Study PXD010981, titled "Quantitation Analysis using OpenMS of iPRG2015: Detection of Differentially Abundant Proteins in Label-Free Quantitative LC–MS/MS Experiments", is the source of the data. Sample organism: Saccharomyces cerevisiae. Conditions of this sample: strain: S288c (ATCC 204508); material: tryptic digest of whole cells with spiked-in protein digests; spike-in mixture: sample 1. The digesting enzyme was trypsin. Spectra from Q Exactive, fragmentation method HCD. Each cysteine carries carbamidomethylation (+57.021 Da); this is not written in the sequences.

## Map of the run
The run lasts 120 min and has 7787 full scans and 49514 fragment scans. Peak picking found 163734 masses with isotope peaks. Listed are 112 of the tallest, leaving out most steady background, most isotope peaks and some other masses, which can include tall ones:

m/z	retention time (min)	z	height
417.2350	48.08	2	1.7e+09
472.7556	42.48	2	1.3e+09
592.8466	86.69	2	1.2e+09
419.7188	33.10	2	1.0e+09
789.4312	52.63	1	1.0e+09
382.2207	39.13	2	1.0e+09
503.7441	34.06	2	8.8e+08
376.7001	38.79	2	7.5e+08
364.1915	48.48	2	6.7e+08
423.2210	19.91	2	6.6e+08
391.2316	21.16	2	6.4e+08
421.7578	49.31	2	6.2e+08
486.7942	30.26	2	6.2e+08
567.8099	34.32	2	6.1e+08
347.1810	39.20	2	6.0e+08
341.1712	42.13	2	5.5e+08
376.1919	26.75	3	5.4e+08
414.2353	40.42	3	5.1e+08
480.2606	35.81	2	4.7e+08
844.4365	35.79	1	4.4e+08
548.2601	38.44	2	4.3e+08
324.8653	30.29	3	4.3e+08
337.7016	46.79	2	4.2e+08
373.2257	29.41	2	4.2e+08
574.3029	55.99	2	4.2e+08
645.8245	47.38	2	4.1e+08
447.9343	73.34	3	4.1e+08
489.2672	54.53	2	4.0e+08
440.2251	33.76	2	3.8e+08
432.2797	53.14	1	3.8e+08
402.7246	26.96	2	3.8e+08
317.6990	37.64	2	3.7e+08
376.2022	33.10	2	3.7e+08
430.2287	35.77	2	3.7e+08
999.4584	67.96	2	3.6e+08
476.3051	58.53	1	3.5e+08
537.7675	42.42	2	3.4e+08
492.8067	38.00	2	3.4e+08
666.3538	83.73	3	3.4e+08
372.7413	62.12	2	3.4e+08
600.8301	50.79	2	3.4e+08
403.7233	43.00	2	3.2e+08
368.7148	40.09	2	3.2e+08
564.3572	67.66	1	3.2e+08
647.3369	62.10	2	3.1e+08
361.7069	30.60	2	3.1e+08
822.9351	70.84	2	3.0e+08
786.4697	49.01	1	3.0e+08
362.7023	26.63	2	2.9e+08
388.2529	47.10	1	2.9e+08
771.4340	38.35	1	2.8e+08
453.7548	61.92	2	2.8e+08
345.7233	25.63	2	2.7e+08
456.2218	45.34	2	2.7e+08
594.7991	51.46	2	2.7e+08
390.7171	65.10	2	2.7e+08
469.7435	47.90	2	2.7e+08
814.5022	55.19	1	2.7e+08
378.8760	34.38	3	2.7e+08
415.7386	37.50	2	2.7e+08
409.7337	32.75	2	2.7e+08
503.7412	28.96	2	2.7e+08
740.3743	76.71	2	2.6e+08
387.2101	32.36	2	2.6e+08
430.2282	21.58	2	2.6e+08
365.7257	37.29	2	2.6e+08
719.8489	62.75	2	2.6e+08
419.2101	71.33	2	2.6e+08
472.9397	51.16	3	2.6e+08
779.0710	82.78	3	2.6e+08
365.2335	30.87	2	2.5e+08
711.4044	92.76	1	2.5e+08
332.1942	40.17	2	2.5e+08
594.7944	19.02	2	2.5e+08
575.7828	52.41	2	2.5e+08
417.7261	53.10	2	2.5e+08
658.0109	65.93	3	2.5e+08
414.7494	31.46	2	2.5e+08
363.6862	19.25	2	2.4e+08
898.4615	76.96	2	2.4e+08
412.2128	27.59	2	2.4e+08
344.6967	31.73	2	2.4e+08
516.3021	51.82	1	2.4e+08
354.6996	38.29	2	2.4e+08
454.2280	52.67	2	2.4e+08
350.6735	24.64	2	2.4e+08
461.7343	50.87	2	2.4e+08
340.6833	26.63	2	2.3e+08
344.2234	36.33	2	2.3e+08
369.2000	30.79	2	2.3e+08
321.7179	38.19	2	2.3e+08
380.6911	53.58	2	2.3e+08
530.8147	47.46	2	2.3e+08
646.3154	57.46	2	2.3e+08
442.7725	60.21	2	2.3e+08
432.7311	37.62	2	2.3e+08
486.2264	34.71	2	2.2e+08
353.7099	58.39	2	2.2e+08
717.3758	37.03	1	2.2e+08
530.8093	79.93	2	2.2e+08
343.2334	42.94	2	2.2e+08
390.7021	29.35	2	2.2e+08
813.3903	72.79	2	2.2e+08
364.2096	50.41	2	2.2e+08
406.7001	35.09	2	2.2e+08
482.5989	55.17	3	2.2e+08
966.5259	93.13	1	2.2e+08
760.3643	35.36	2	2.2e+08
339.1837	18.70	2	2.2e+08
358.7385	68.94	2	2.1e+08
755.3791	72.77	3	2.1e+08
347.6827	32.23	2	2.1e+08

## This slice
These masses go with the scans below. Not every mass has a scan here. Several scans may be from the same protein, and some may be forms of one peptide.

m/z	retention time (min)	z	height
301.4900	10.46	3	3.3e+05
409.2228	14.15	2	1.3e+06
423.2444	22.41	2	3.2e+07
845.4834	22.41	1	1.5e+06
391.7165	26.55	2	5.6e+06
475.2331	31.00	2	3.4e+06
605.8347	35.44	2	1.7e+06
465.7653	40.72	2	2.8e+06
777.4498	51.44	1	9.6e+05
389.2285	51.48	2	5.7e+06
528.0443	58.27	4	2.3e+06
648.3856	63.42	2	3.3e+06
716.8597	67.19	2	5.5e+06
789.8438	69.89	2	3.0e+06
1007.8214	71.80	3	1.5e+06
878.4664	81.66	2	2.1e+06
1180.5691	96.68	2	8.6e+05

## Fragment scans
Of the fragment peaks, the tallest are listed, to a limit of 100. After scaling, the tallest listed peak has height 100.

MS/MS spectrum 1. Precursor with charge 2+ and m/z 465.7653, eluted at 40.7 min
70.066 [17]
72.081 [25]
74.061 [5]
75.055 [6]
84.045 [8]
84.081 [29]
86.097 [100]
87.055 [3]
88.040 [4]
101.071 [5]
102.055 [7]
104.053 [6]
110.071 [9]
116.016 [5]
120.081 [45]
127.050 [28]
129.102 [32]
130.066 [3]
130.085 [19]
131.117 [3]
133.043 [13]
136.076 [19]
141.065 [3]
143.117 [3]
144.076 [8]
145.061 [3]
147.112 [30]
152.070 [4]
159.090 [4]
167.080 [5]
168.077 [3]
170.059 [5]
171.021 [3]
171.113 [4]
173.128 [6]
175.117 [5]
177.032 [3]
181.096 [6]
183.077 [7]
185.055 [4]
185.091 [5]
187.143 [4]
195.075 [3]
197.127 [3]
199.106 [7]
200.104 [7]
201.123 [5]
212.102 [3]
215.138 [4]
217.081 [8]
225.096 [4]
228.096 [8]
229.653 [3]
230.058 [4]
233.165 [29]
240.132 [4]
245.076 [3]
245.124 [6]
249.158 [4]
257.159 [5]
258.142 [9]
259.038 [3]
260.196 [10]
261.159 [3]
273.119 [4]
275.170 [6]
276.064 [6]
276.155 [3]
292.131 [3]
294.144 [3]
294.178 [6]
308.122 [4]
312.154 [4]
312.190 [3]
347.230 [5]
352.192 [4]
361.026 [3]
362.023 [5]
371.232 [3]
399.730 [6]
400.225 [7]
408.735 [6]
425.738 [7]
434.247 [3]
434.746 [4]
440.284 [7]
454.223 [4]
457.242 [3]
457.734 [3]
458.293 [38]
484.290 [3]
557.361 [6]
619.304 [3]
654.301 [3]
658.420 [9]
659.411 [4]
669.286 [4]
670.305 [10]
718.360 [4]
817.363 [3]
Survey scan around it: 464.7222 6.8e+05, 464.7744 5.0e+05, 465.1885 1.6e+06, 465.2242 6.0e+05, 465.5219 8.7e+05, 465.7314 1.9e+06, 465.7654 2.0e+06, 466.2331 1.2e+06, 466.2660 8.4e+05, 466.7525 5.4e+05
Explained peaks: none made
Likeliest peptide: unassigned

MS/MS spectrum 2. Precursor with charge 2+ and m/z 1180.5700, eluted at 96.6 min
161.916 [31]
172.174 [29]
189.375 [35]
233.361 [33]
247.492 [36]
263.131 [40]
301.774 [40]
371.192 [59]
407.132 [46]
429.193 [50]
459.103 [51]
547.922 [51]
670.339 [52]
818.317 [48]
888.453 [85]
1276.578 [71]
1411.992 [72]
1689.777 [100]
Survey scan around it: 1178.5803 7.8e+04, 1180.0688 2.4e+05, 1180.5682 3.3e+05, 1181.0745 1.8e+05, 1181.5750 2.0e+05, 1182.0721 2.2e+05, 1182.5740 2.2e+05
Explained peaks: int(LEQ) (371.19), b4 (429.19), b6 (670.34), y8 (888.45), y11 (1276.58), y14 (1689.78)
Likeliest peptide: ADLEQIWNLCDINNTGQLNK at M+1
Confidence in the match: possible
Protein: Actin cytoskeleton-regulatory complex protein PAN1 (PAN1, P32521), if the peptide is right

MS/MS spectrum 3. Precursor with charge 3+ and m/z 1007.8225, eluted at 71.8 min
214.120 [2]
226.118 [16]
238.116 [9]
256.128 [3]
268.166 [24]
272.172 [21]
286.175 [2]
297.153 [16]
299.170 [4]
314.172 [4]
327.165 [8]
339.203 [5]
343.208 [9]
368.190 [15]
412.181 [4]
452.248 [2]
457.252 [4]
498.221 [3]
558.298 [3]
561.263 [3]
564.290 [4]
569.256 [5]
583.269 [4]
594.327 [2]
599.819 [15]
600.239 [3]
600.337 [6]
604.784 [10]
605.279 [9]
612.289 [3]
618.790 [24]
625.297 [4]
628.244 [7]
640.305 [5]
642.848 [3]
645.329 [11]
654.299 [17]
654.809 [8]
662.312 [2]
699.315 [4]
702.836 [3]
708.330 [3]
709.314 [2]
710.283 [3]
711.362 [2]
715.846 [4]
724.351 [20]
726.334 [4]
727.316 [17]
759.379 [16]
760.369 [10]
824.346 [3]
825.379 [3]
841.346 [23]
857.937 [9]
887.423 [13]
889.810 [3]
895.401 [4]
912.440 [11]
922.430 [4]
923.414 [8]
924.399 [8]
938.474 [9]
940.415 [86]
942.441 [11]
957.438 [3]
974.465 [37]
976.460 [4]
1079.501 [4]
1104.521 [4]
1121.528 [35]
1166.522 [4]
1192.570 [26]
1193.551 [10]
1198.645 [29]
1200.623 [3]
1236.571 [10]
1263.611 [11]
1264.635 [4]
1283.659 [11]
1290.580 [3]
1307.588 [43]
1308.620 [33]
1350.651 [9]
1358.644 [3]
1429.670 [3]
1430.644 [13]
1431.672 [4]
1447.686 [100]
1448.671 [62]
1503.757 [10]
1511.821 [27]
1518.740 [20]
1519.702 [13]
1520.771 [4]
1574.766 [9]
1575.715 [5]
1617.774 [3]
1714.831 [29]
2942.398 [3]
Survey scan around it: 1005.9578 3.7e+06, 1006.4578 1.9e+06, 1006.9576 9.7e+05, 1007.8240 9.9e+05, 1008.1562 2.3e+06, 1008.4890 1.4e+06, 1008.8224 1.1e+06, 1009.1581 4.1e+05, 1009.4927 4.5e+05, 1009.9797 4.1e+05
Explained peaks: int(VN) (214.12), int(PQ) (226.12), int(APS-18) (238.12), int(APS) (256.13), int(APV) (268.17), y2 (272.17), int(PQA) (297.15), int(APSA) (327.17), int(AAPV) (339.20), y3 (343.21), int(PQAA) (368.19), b8-18^2 (412.18), int(PVAPS) (452.25), y4 (457.25), y5 (558.30), y10^2 (561.26), b11^2 (583.27), b12^2 (618.79), b6 (628.24), y6 (645.33), b13^2 (654.30), a7 (699.32), b14^2 (702.84), b7-18 (709.31), b7-17 (710.28), y14-17^2 (715.85), y14^2 (724.35), b7 (727.32), y7 (759.38), b8-17 (824.35), b8 (841.35), y17^2 (857.94), y8 (887.42), b9-18 (922.43), b9-17 (923.41), b9 (940.42), b20-17^2 (942.44), y9-17 (957.44), y9 (974.47), y10-17 (1104.52), y10 (1121.53), y11 (1192.57), b12 (1236.57), y12 (1263.61), b13-17 (1290.58), b13 (1307.59), y13 (1350.65), y14-18 (1429.67), y14-17 (1430.64), y14 (1447.69), b15 (1503.76), y15 (1518.74), b16 (1574.77), y16 (1617.77), y17 (1714.83)
Likeliest peptide: DNFGGHVNVPQAAPVAPSAAFSQNSTNAPR
Confidence in the match: confident
Protein: Actin cytoskeleton-regulatory complex protein PAN1 (PAN1, P32521)

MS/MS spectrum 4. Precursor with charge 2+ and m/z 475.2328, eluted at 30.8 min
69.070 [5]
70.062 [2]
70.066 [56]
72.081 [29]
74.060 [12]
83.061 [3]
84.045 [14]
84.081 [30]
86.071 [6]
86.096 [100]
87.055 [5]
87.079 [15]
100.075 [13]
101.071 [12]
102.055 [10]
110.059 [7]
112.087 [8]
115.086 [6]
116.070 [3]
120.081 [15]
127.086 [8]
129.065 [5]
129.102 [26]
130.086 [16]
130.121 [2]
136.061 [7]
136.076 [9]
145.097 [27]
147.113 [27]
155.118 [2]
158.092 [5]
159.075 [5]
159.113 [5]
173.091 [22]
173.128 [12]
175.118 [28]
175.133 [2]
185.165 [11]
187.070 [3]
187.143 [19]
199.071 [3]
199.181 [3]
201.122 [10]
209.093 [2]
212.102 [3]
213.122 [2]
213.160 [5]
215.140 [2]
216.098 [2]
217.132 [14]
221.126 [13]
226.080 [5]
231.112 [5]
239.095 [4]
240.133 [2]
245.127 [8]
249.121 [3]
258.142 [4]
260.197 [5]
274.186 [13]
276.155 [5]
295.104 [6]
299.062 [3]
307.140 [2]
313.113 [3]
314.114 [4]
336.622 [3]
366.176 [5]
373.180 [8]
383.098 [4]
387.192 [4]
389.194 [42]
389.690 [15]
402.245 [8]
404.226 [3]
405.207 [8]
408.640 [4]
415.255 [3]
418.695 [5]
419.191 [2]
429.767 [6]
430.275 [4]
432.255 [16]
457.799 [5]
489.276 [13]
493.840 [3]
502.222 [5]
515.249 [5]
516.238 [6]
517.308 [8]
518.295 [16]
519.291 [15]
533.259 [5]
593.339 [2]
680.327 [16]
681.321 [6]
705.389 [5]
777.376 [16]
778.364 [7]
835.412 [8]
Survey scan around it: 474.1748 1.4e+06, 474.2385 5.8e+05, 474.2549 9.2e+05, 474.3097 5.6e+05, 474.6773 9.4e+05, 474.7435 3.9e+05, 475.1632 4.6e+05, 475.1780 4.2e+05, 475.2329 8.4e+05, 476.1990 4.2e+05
Explained peaks: immonium P (70.07), immonium T (74.06), immonium E-18 (84.05), immonium K-17 (84.08), immonium Q (101.07), immonium E (102.06), immonium F (120.08), y1-18 (129.10), y1-17 (130.09), a2 (145.10), y1 (147.11), b2 (173.09), y2-18 (258.14), y2 (276.16), y3-18 (387.19), y6^2 (389.19), y4-18 (515.25), y4-17 (516.24), y4 (533.26), y5 (680.33), y6 (777.38)
Likeliest peptide: ATPFQEEK
Confidence in the match: probable
Protein: Actin cytoskeleton-regulatory complex protein PAN1 (PAN1, P32521)

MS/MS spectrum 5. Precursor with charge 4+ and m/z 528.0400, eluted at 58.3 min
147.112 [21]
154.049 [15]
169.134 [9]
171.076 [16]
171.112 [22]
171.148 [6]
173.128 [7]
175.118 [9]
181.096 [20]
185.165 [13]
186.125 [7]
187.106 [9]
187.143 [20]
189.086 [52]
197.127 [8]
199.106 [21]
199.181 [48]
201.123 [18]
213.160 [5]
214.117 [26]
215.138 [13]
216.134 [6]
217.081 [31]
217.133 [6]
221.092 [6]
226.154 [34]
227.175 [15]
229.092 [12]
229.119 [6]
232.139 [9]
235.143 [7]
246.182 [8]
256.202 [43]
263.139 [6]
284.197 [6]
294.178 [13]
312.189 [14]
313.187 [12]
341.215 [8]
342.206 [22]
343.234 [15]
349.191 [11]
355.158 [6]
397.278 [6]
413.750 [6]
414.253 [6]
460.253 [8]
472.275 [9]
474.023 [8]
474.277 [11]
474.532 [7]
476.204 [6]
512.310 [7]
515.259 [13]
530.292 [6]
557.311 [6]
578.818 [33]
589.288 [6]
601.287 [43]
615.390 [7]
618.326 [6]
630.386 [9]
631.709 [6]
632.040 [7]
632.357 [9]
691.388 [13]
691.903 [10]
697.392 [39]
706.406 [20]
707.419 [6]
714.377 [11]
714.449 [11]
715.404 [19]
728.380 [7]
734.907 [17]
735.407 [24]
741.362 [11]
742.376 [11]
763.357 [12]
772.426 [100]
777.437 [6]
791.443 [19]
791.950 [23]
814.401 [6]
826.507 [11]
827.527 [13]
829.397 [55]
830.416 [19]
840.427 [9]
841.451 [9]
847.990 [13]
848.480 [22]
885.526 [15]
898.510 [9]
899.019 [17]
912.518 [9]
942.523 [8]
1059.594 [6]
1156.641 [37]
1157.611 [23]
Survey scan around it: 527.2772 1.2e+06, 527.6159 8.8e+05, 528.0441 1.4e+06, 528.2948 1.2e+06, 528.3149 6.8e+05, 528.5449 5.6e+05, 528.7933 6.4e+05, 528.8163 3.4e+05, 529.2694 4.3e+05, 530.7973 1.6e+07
Explained peaks: y1 (147.11), a2 (189.09), b2 (217.08), y2 (246.18), int(PTI-18) (294.18), int(PTI) (312.19), int(SPK) (313.19), y3 (343.23), y6^2 (349.19), int(PQE) (355.16), int(KPFS) (460.25), y4 (472.28), y17^4 (474.02), y17^4 isotope (474.28), y17^4 2nd isotope (474.53), y9^2 (530.29), y10^2 (578.82), y17^3 (631.71), y17^3 isotope (632.04), y12^2 (691.39), y6 (697.39), b7 (728.38), y13^2 (734.91), y13^2 isotope (735.41), y14^2 (791.44), y14^2 isotope (791.95), y15^2 (847.99), y16^2 (898.51), y16^2 isotope (899.02), y8 (912.52), y9 (1059.59), y10 (1156.64)
Likeliest peptide: SEPTIISPKPFSKPQEPVK
Confidence in the match: probable
Protein: Actin-binding protein (ABP1, P15891)

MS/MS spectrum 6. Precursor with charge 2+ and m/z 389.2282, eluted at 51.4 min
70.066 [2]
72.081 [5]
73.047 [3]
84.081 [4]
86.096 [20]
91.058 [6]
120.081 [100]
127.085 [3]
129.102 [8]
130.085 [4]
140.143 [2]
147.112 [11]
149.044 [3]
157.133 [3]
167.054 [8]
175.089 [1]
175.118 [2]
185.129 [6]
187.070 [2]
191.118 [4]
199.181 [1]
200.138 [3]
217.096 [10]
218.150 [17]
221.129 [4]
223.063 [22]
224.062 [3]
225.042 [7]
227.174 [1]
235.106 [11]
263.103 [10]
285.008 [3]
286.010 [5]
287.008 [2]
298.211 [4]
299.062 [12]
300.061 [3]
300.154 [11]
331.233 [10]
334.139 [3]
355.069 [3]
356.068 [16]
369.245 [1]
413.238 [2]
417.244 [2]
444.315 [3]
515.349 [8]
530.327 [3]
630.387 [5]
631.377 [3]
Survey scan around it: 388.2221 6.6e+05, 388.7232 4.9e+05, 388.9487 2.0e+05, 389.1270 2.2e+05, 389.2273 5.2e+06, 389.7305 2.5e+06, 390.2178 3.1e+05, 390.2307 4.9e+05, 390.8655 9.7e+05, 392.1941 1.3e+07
Explained peaks: immonium K-17 (84.08), immonium L/I (86.10), immonium F (120.08), y1-18 (129.10), y1-17 (130.09), y1 (147.11), int(AI-28) (157.13), int(AI) (185.13), int(DA) (187.07), int(II-28) (199.18), y2-18 (200.14), y2 (218.15), int(II) (227.17), a2 (235.11), b2 (263.10), int(AII) (298.21), int(DAI) (300.15), y3 (331.23), b3 (334.14), int(DAII) (413.24), y4 (444.32), y5 (515.35), y6 (630.39)
Likeliest peptide: FDAIIAK
Confidence in the match: confident
Protein: Actin cytoskeleton-regulatory complex protein PAN1 (PAN1, P32521)

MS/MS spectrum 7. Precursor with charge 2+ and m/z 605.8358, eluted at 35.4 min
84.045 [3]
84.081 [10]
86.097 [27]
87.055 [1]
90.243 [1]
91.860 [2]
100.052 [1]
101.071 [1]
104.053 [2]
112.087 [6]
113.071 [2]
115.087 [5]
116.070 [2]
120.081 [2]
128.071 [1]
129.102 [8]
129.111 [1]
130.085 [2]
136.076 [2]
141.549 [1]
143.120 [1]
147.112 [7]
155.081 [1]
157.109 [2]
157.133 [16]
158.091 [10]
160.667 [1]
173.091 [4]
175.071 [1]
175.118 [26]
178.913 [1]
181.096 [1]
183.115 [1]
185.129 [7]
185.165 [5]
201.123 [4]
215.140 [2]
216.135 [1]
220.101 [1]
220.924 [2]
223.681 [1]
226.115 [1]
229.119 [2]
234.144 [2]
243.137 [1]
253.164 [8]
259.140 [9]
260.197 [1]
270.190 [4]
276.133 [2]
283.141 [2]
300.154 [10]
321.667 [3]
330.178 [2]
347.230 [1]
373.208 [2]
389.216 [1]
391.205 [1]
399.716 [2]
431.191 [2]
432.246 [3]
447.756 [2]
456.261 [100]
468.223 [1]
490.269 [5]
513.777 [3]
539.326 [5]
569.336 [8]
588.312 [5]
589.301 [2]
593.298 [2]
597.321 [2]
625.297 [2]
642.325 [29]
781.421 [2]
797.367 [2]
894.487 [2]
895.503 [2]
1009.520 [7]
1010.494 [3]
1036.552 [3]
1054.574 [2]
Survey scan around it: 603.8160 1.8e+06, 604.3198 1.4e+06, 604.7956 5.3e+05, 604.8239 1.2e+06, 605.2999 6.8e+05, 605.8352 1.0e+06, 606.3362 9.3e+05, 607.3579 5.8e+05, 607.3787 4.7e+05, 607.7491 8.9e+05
Explained peaks: immonium Q-17 (84.05), immonium L/I (86.10), immonium Q (101.07), immonium R-17 (112.09), immonium R (129.11), int(PG) (155.08), y1-18 (157.11), a2 (157.13), y1-17 (158.09), y1 (175.12), b2 (185.13), int(LD-28) (201.12), int(LD) (229.12), int(LR) (270.19), int(PGQ) (283.14), b3 (300.15), y6^2 (321.67), y7-17^2 (391.21), y7^2 (399.72), y8-17^2 (447.76), y8^2 (456.26), y9^2 (513.78), b5 (569.34), precursor-17^2 (597.32), y6-17 (625.30), y6 (642.33), y8-17 (894.49), y9-17 (1009.52), b10 (1036.55)
Likeliest peptide: ALDLRPGQGQR
Confidence in the match: likely
Protein: Cyclin-dependent kinase 1 (CDC28, P00546), if the peptide is right

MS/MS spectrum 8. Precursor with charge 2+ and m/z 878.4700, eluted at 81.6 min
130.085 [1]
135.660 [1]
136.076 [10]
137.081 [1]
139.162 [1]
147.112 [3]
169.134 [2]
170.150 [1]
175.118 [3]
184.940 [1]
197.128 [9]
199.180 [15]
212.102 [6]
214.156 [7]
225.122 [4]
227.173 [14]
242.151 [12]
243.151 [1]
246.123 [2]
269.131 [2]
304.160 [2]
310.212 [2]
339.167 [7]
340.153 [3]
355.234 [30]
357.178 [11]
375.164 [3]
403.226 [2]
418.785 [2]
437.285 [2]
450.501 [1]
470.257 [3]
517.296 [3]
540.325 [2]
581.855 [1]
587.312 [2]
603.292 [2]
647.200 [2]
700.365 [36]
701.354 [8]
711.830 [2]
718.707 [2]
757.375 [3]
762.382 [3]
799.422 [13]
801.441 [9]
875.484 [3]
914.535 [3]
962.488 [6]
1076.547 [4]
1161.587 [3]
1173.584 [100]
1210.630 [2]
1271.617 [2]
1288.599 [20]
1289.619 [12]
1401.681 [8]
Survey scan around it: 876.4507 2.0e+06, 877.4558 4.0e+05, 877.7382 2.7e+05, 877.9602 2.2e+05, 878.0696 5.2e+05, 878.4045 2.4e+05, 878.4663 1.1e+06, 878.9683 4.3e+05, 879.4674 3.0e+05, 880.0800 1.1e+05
Explained peaks: immonium Y (136.08), immonium Y isotope (137.08), int(VP-28) (169.13), y1 (175.12), int(VP) (197.13), a2 (199.18), int(PN) (212.10), int(LQ-28) (214.16), b2 (227.17), int(LQ) (242.15), y2 (304.16), b3 (355.23), int(QID) (357.18), int(PNY) (375.16), y3 (403.23), int(LQID) (470.26), y6 (700.37), y12^2 (701.35), y7 (799.42), y8 (962.49), y9 (1076.55), y10 (1173.58), y11 (1288.60), y12 (1401.68)
Likeliest peptide: ILQIDPNYVPEAVER
Confidence in the match: confident
Protein: Bifunctional purine biosynthesis protein ADE17 (ADE17, P38009)

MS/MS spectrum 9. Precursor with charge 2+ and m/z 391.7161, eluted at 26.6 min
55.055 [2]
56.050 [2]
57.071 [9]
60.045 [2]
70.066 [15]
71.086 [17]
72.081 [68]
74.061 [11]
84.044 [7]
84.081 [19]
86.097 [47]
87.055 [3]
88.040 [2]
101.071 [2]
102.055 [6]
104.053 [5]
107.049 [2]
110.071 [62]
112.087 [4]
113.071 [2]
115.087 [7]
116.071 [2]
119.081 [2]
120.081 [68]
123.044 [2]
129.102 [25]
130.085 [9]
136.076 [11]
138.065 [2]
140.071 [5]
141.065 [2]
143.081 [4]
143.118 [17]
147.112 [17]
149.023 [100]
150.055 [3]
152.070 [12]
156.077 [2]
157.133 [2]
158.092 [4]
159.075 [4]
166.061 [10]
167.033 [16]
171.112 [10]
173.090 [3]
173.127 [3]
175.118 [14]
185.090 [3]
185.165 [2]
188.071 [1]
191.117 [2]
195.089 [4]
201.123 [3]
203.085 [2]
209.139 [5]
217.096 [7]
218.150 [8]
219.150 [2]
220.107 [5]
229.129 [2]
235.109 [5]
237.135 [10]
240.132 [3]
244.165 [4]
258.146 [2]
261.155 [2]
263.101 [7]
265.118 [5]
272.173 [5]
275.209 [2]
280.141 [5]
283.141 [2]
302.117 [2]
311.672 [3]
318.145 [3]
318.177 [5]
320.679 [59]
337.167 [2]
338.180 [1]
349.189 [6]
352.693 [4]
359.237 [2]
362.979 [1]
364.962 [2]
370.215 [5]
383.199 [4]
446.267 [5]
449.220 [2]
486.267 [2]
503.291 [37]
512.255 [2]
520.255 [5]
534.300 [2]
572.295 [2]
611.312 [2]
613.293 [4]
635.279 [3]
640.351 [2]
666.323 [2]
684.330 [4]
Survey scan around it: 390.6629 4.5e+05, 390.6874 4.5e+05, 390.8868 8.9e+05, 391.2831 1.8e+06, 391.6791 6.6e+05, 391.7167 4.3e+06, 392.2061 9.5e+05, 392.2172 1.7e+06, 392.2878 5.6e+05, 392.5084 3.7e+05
Explained peaks: immonium S (60.05), immonium V (72.08), immonium L/I (86.10), immonium H (110.07), immonium R-17 (112.09), a1 (115.09), b1 (143.08), y1-17 (158.09), y1 (175.12), y2-17 (229.13), b2 (280.14), y6-18^2 (311.67), y6^2 (320.68), b3 (337.17), y3 (359.24), precursor-17^2 (383.20), y4 (446.27), y5-17 (486.27), y5 (503.29), y6 (640.35)
Likeliest peptide: (carb)-VHGSLAR
Confidence in the match: probable
Protein: Small ribosomal subunit protein eS30A (RPS30A, P0CX33)

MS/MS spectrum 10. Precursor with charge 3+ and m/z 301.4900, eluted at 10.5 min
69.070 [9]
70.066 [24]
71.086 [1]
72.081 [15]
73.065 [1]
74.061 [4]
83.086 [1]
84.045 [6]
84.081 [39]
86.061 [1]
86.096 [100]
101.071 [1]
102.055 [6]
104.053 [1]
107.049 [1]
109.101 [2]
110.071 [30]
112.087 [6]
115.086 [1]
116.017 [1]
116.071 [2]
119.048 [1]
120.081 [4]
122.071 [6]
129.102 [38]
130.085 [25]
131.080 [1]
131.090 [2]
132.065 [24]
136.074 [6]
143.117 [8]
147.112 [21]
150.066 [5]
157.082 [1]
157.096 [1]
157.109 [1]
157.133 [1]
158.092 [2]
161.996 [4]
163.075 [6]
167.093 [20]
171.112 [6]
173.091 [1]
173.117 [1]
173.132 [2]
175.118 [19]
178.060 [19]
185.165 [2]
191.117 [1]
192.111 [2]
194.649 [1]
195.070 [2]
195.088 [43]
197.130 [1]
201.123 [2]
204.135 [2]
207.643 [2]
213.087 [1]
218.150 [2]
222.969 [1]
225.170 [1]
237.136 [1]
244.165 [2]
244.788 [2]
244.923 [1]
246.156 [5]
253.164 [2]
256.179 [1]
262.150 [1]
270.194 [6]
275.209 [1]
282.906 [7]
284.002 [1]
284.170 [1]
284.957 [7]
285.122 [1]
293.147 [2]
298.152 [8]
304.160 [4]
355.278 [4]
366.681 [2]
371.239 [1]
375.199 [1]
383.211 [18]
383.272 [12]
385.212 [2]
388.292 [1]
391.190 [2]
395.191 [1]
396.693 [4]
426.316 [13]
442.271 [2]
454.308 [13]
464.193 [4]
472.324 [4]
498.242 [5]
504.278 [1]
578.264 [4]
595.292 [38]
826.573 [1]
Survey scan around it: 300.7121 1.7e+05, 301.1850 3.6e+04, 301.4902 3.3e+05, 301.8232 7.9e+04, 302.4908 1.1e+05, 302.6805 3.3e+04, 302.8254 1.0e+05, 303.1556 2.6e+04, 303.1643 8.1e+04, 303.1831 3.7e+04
Explained peaks: immonium P (70.07), immonium L/I (86.10), immonium H (110.07), immonium R-17 (112.09), a2 (143.12), y1-18 (157.11), y1-17 (158.09), b2 (171.11), y1 (175.12), y3^2 (192.11), y6^3 (244.79), y2 (246.16), y5^2 (298.15), y6^2 (366.68), y3 (383.21), y7^2 (395.19), y4 (498.24), y5-17 (578.26), y5 (595.29)
Likeliest peptide: IGHPDHAR
Confidence in the match: confident
Protein: Actin cytoskeleton-regulatory complex protein PAN1 (PAN1, P32521)

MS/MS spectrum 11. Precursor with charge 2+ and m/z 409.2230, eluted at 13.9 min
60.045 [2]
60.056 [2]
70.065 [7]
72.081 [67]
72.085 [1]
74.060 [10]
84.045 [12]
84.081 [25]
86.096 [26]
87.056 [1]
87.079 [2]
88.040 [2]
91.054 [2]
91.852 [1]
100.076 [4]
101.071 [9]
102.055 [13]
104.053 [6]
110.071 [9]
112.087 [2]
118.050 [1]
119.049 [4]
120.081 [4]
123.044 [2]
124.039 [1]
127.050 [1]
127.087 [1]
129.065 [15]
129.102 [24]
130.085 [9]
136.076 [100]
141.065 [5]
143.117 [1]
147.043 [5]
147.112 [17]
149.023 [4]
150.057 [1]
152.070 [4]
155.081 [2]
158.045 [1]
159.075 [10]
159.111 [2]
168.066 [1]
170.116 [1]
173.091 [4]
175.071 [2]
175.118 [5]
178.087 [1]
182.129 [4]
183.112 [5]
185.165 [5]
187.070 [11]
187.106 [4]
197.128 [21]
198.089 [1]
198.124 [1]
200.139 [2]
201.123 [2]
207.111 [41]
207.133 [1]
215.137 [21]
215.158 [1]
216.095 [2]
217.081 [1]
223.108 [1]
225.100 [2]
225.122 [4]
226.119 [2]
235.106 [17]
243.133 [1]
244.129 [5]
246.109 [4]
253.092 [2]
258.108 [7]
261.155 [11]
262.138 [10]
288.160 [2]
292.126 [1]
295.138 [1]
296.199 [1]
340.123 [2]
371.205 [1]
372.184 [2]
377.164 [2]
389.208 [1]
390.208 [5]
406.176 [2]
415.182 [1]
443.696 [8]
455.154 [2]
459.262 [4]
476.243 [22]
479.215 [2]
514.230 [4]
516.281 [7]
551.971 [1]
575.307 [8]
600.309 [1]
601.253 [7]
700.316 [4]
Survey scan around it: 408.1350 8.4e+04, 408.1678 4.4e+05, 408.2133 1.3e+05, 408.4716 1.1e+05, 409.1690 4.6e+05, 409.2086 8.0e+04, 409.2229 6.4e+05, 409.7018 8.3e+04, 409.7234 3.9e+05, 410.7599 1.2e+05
Explained peaks: immonium S (60.05), immonium V (72.08), immonium E-18 (84.05), immonium K-17 (84.08), immonium L/I (86.10), immonium N (87.06), immonium Q (101.07), a1 (102.06), y1-18 (129.10), y1-17 (130.09), y1 (147.11), a2 (215.14), b2-18 (225.12), b2 (243.13), y2-17 (244.13), y2 (261.16), y5^2 (288.16), y3-18 (371.21), y3-17 (372.18), y3 (389.21), y4 (476.24), y5 (575.31)
Likeliest peptide: EIVSQNK
Confidence in the match: likely
Protein: Bifunctional purine biosynthesis protein ADE17 (ADE17, P38009), if the peptide is right

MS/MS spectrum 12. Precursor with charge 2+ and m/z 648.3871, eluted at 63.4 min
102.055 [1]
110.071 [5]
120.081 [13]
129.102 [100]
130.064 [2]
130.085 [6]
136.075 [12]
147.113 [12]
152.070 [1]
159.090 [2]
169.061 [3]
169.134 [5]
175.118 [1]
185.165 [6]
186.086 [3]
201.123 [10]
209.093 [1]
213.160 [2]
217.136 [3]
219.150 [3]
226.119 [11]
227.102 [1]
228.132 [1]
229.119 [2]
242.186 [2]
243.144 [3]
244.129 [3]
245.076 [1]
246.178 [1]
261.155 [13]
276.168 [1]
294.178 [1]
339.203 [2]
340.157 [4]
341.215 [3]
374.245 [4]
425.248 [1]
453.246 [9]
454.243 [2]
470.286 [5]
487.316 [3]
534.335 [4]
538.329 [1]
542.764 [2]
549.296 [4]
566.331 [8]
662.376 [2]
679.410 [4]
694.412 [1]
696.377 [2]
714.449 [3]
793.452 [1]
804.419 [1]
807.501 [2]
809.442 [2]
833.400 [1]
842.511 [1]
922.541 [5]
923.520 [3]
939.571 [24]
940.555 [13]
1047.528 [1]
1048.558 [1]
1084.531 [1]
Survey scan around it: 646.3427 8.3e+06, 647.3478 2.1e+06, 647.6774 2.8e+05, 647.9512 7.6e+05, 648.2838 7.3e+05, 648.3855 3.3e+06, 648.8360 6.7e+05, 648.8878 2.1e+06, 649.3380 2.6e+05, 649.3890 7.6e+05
Explained peaks: y1-18 (129.10), y1-17 (130.09), y1 (147.11), a2 (201.12), b2 (229.12), y2-18 (243.14), y2-17 (244.13), y2 (261.16), b3-18 (339.20), y3 (374.25), int(PQNL) (453.25), y8^2 (470.29), y4 (487.32), y9^2 (534.34), b10-18^2 (566.33), int(PQNLLI) (679.41), b6 (696.38), y6 (714.45), b7 (809.44), y7 (842.51), b8 (922.54), y8 (939.57)
Likeliest peptide: DLKPQNLLINK
Confidence in the match: confident
Protein: Cyclin-dependent kinase 1 (CDC28, P00546) (or a close relative)

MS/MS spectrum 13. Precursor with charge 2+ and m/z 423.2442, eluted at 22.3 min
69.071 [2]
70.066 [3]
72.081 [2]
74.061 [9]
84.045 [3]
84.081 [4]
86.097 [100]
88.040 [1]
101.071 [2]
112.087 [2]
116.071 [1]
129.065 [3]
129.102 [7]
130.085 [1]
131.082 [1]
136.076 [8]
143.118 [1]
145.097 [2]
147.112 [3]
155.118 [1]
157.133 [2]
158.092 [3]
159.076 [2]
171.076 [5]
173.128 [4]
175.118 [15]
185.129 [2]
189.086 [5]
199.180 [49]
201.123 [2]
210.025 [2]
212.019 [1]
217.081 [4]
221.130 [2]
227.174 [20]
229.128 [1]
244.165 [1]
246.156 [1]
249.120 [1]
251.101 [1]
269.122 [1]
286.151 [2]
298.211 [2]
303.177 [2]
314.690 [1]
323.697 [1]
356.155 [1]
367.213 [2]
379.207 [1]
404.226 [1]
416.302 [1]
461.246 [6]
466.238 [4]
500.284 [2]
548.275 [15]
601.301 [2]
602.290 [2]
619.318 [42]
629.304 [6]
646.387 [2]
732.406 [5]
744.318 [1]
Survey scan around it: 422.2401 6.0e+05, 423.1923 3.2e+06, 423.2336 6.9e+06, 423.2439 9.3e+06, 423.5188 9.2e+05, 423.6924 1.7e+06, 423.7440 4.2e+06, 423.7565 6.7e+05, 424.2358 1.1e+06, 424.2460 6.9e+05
Explained peaks: immonium T (74.06), immonium L/I (86.10), immonium R-17 (112.09), int(AS-28) (131.08), int(LA-28) (157.13), y1-17 (158.09), int(AS) (159.08), y1 (175.12), int(LA) (185.13), a2 (199.18), b2 (227.17), y2-17 (229.13), y2 (246.16), b3 (298.21), y4 (404.23), y5 (461.25), y6 (548.28), y7-18 (601.30), y7-17 (602.29), y7 (619.32), y8 (732.41)
Likeliest peptide: ILASGGTAR
Confidence in the match: confident
Protein: Bifunctional purine biosynthesis protein ADE17 (ADE17, P38009)

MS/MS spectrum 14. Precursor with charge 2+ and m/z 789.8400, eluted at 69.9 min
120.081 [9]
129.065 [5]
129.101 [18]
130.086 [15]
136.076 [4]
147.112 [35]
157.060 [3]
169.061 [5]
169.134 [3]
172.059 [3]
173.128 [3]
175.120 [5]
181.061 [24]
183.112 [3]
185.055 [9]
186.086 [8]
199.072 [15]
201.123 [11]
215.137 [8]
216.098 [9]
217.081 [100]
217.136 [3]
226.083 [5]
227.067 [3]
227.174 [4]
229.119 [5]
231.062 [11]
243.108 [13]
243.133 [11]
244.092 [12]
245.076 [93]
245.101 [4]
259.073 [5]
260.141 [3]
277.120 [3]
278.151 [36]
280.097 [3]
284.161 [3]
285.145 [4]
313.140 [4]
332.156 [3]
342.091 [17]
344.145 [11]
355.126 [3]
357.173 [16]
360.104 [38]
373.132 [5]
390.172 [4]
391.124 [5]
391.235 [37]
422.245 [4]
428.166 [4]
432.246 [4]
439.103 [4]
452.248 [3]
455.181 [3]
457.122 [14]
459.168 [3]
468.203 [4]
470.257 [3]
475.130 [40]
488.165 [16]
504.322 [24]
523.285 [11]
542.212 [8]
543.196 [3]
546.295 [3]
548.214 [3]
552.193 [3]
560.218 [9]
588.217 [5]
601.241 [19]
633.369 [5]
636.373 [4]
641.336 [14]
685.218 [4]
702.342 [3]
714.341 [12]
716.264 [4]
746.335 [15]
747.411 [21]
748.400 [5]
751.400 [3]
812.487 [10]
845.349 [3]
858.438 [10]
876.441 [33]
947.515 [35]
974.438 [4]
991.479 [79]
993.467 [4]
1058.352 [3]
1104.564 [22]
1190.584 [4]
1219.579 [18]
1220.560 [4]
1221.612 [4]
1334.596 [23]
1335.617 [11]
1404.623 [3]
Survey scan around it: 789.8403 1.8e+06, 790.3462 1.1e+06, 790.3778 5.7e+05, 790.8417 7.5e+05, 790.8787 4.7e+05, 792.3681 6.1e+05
Explained peaks: y1-18 (129.10), y1-17 (130.09), y1 (147.11), int(DL-28) (201.12), int(EL-28) (215.14), int(EN-28) (216.10), a2 (217.08), int(EN-18) (226.08), b2-18 (227.07), int(LL) (227.17), int(DL) (229.12), int(DD) (231.06), int(EL) (243.13), int(EN) (244.09), b2 (245.08), y2-18 (260.14), y2 (278.15), b3-18 (342.09), int(DDL) (344.15), int(ENE-18) (355.13), b3 (360.10), int(ENE) (373.13), y3 (391.24), b4-18 (457.12), int(DDLD) (459.17), int(NELL) (470.26), b4 (475.13), int(DENE) (488.17), y4 (504.32), a5 (560.22), b5 (588.22), y5 (633.37), b6-18 (685.22), y6 (747.41), y7-18 (858.44), y7 (876.44), y8-17 (974.44), y8 (991.48), b9-17 (1058.35), y9 (1104.56), y10 (1219.58), y11 (1334.60)
Likeliest peptide: DEDDLDENELLMK
Confidence in the match: confident
Protein: Actin-binding protein (ABP1, P15891)

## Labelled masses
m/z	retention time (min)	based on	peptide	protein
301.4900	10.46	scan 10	IGHPDHAR	PAN1
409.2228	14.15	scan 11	EIVSQNK (uncertain)	ADE17, if the peptide is right
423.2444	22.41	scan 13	ILASGGTAR	ADE17
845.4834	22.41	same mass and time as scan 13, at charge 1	ILASGGTAR	ADE17
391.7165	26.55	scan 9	(carb)-VHGSLAR	RPS30A
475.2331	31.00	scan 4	ATPFQEEK	PAN1
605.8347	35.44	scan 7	ALDLRPGQGQR (uncertain)	CDC28, if the peptide is right
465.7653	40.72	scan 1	not assigned	-
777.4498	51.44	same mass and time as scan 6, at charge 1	FDAIIAK	PAN1
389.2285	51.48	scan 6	FDAIIAK	PAN1
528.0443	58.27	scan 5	SEPTIISPKPFSKPQEPVK	ABP1
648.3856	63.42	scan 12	DLKPQNLLINK	CDC28 (or a close relative)
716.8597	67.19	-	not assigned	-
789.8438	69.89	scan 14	DEDDLDENELLMK	ABP1
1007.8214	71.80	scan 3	DNFGGHVNVPQAAPVAPSAAFSQNSTNAPR	PAN1
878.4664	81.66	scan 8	ILQIDPNYVPEAVER	ADE17
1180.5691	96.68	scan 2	ADLEQIWNLCDINNTGQLNK at M+1 (uncertain)	PAN1, if the peptide is right

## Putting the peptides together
- Scans 3, 4, 6 and 10: 4 peptides of Actin cytoskeleton-regulatory complex protein PAN1 (PAN1, P32521). These scans cover residues 822-828, 1071-1078, 1189-1218 and 1301-1308 of its 1480 residues. Scan 2 may belong here too.
- Scans 5 and 14: 2 peptides of Actin-binding protein (ABP1, P15891). These scans cover residues 122-134 and 383-401 of its 592 residues.
- Scans 8 and 13: 2 peptides of Bifunctional purine biosynthesis protein ADE17 (ADE17, P38009). These scans cover residues 32-40 and 363-377 of its 592 residues. Scan 11 may belong here too.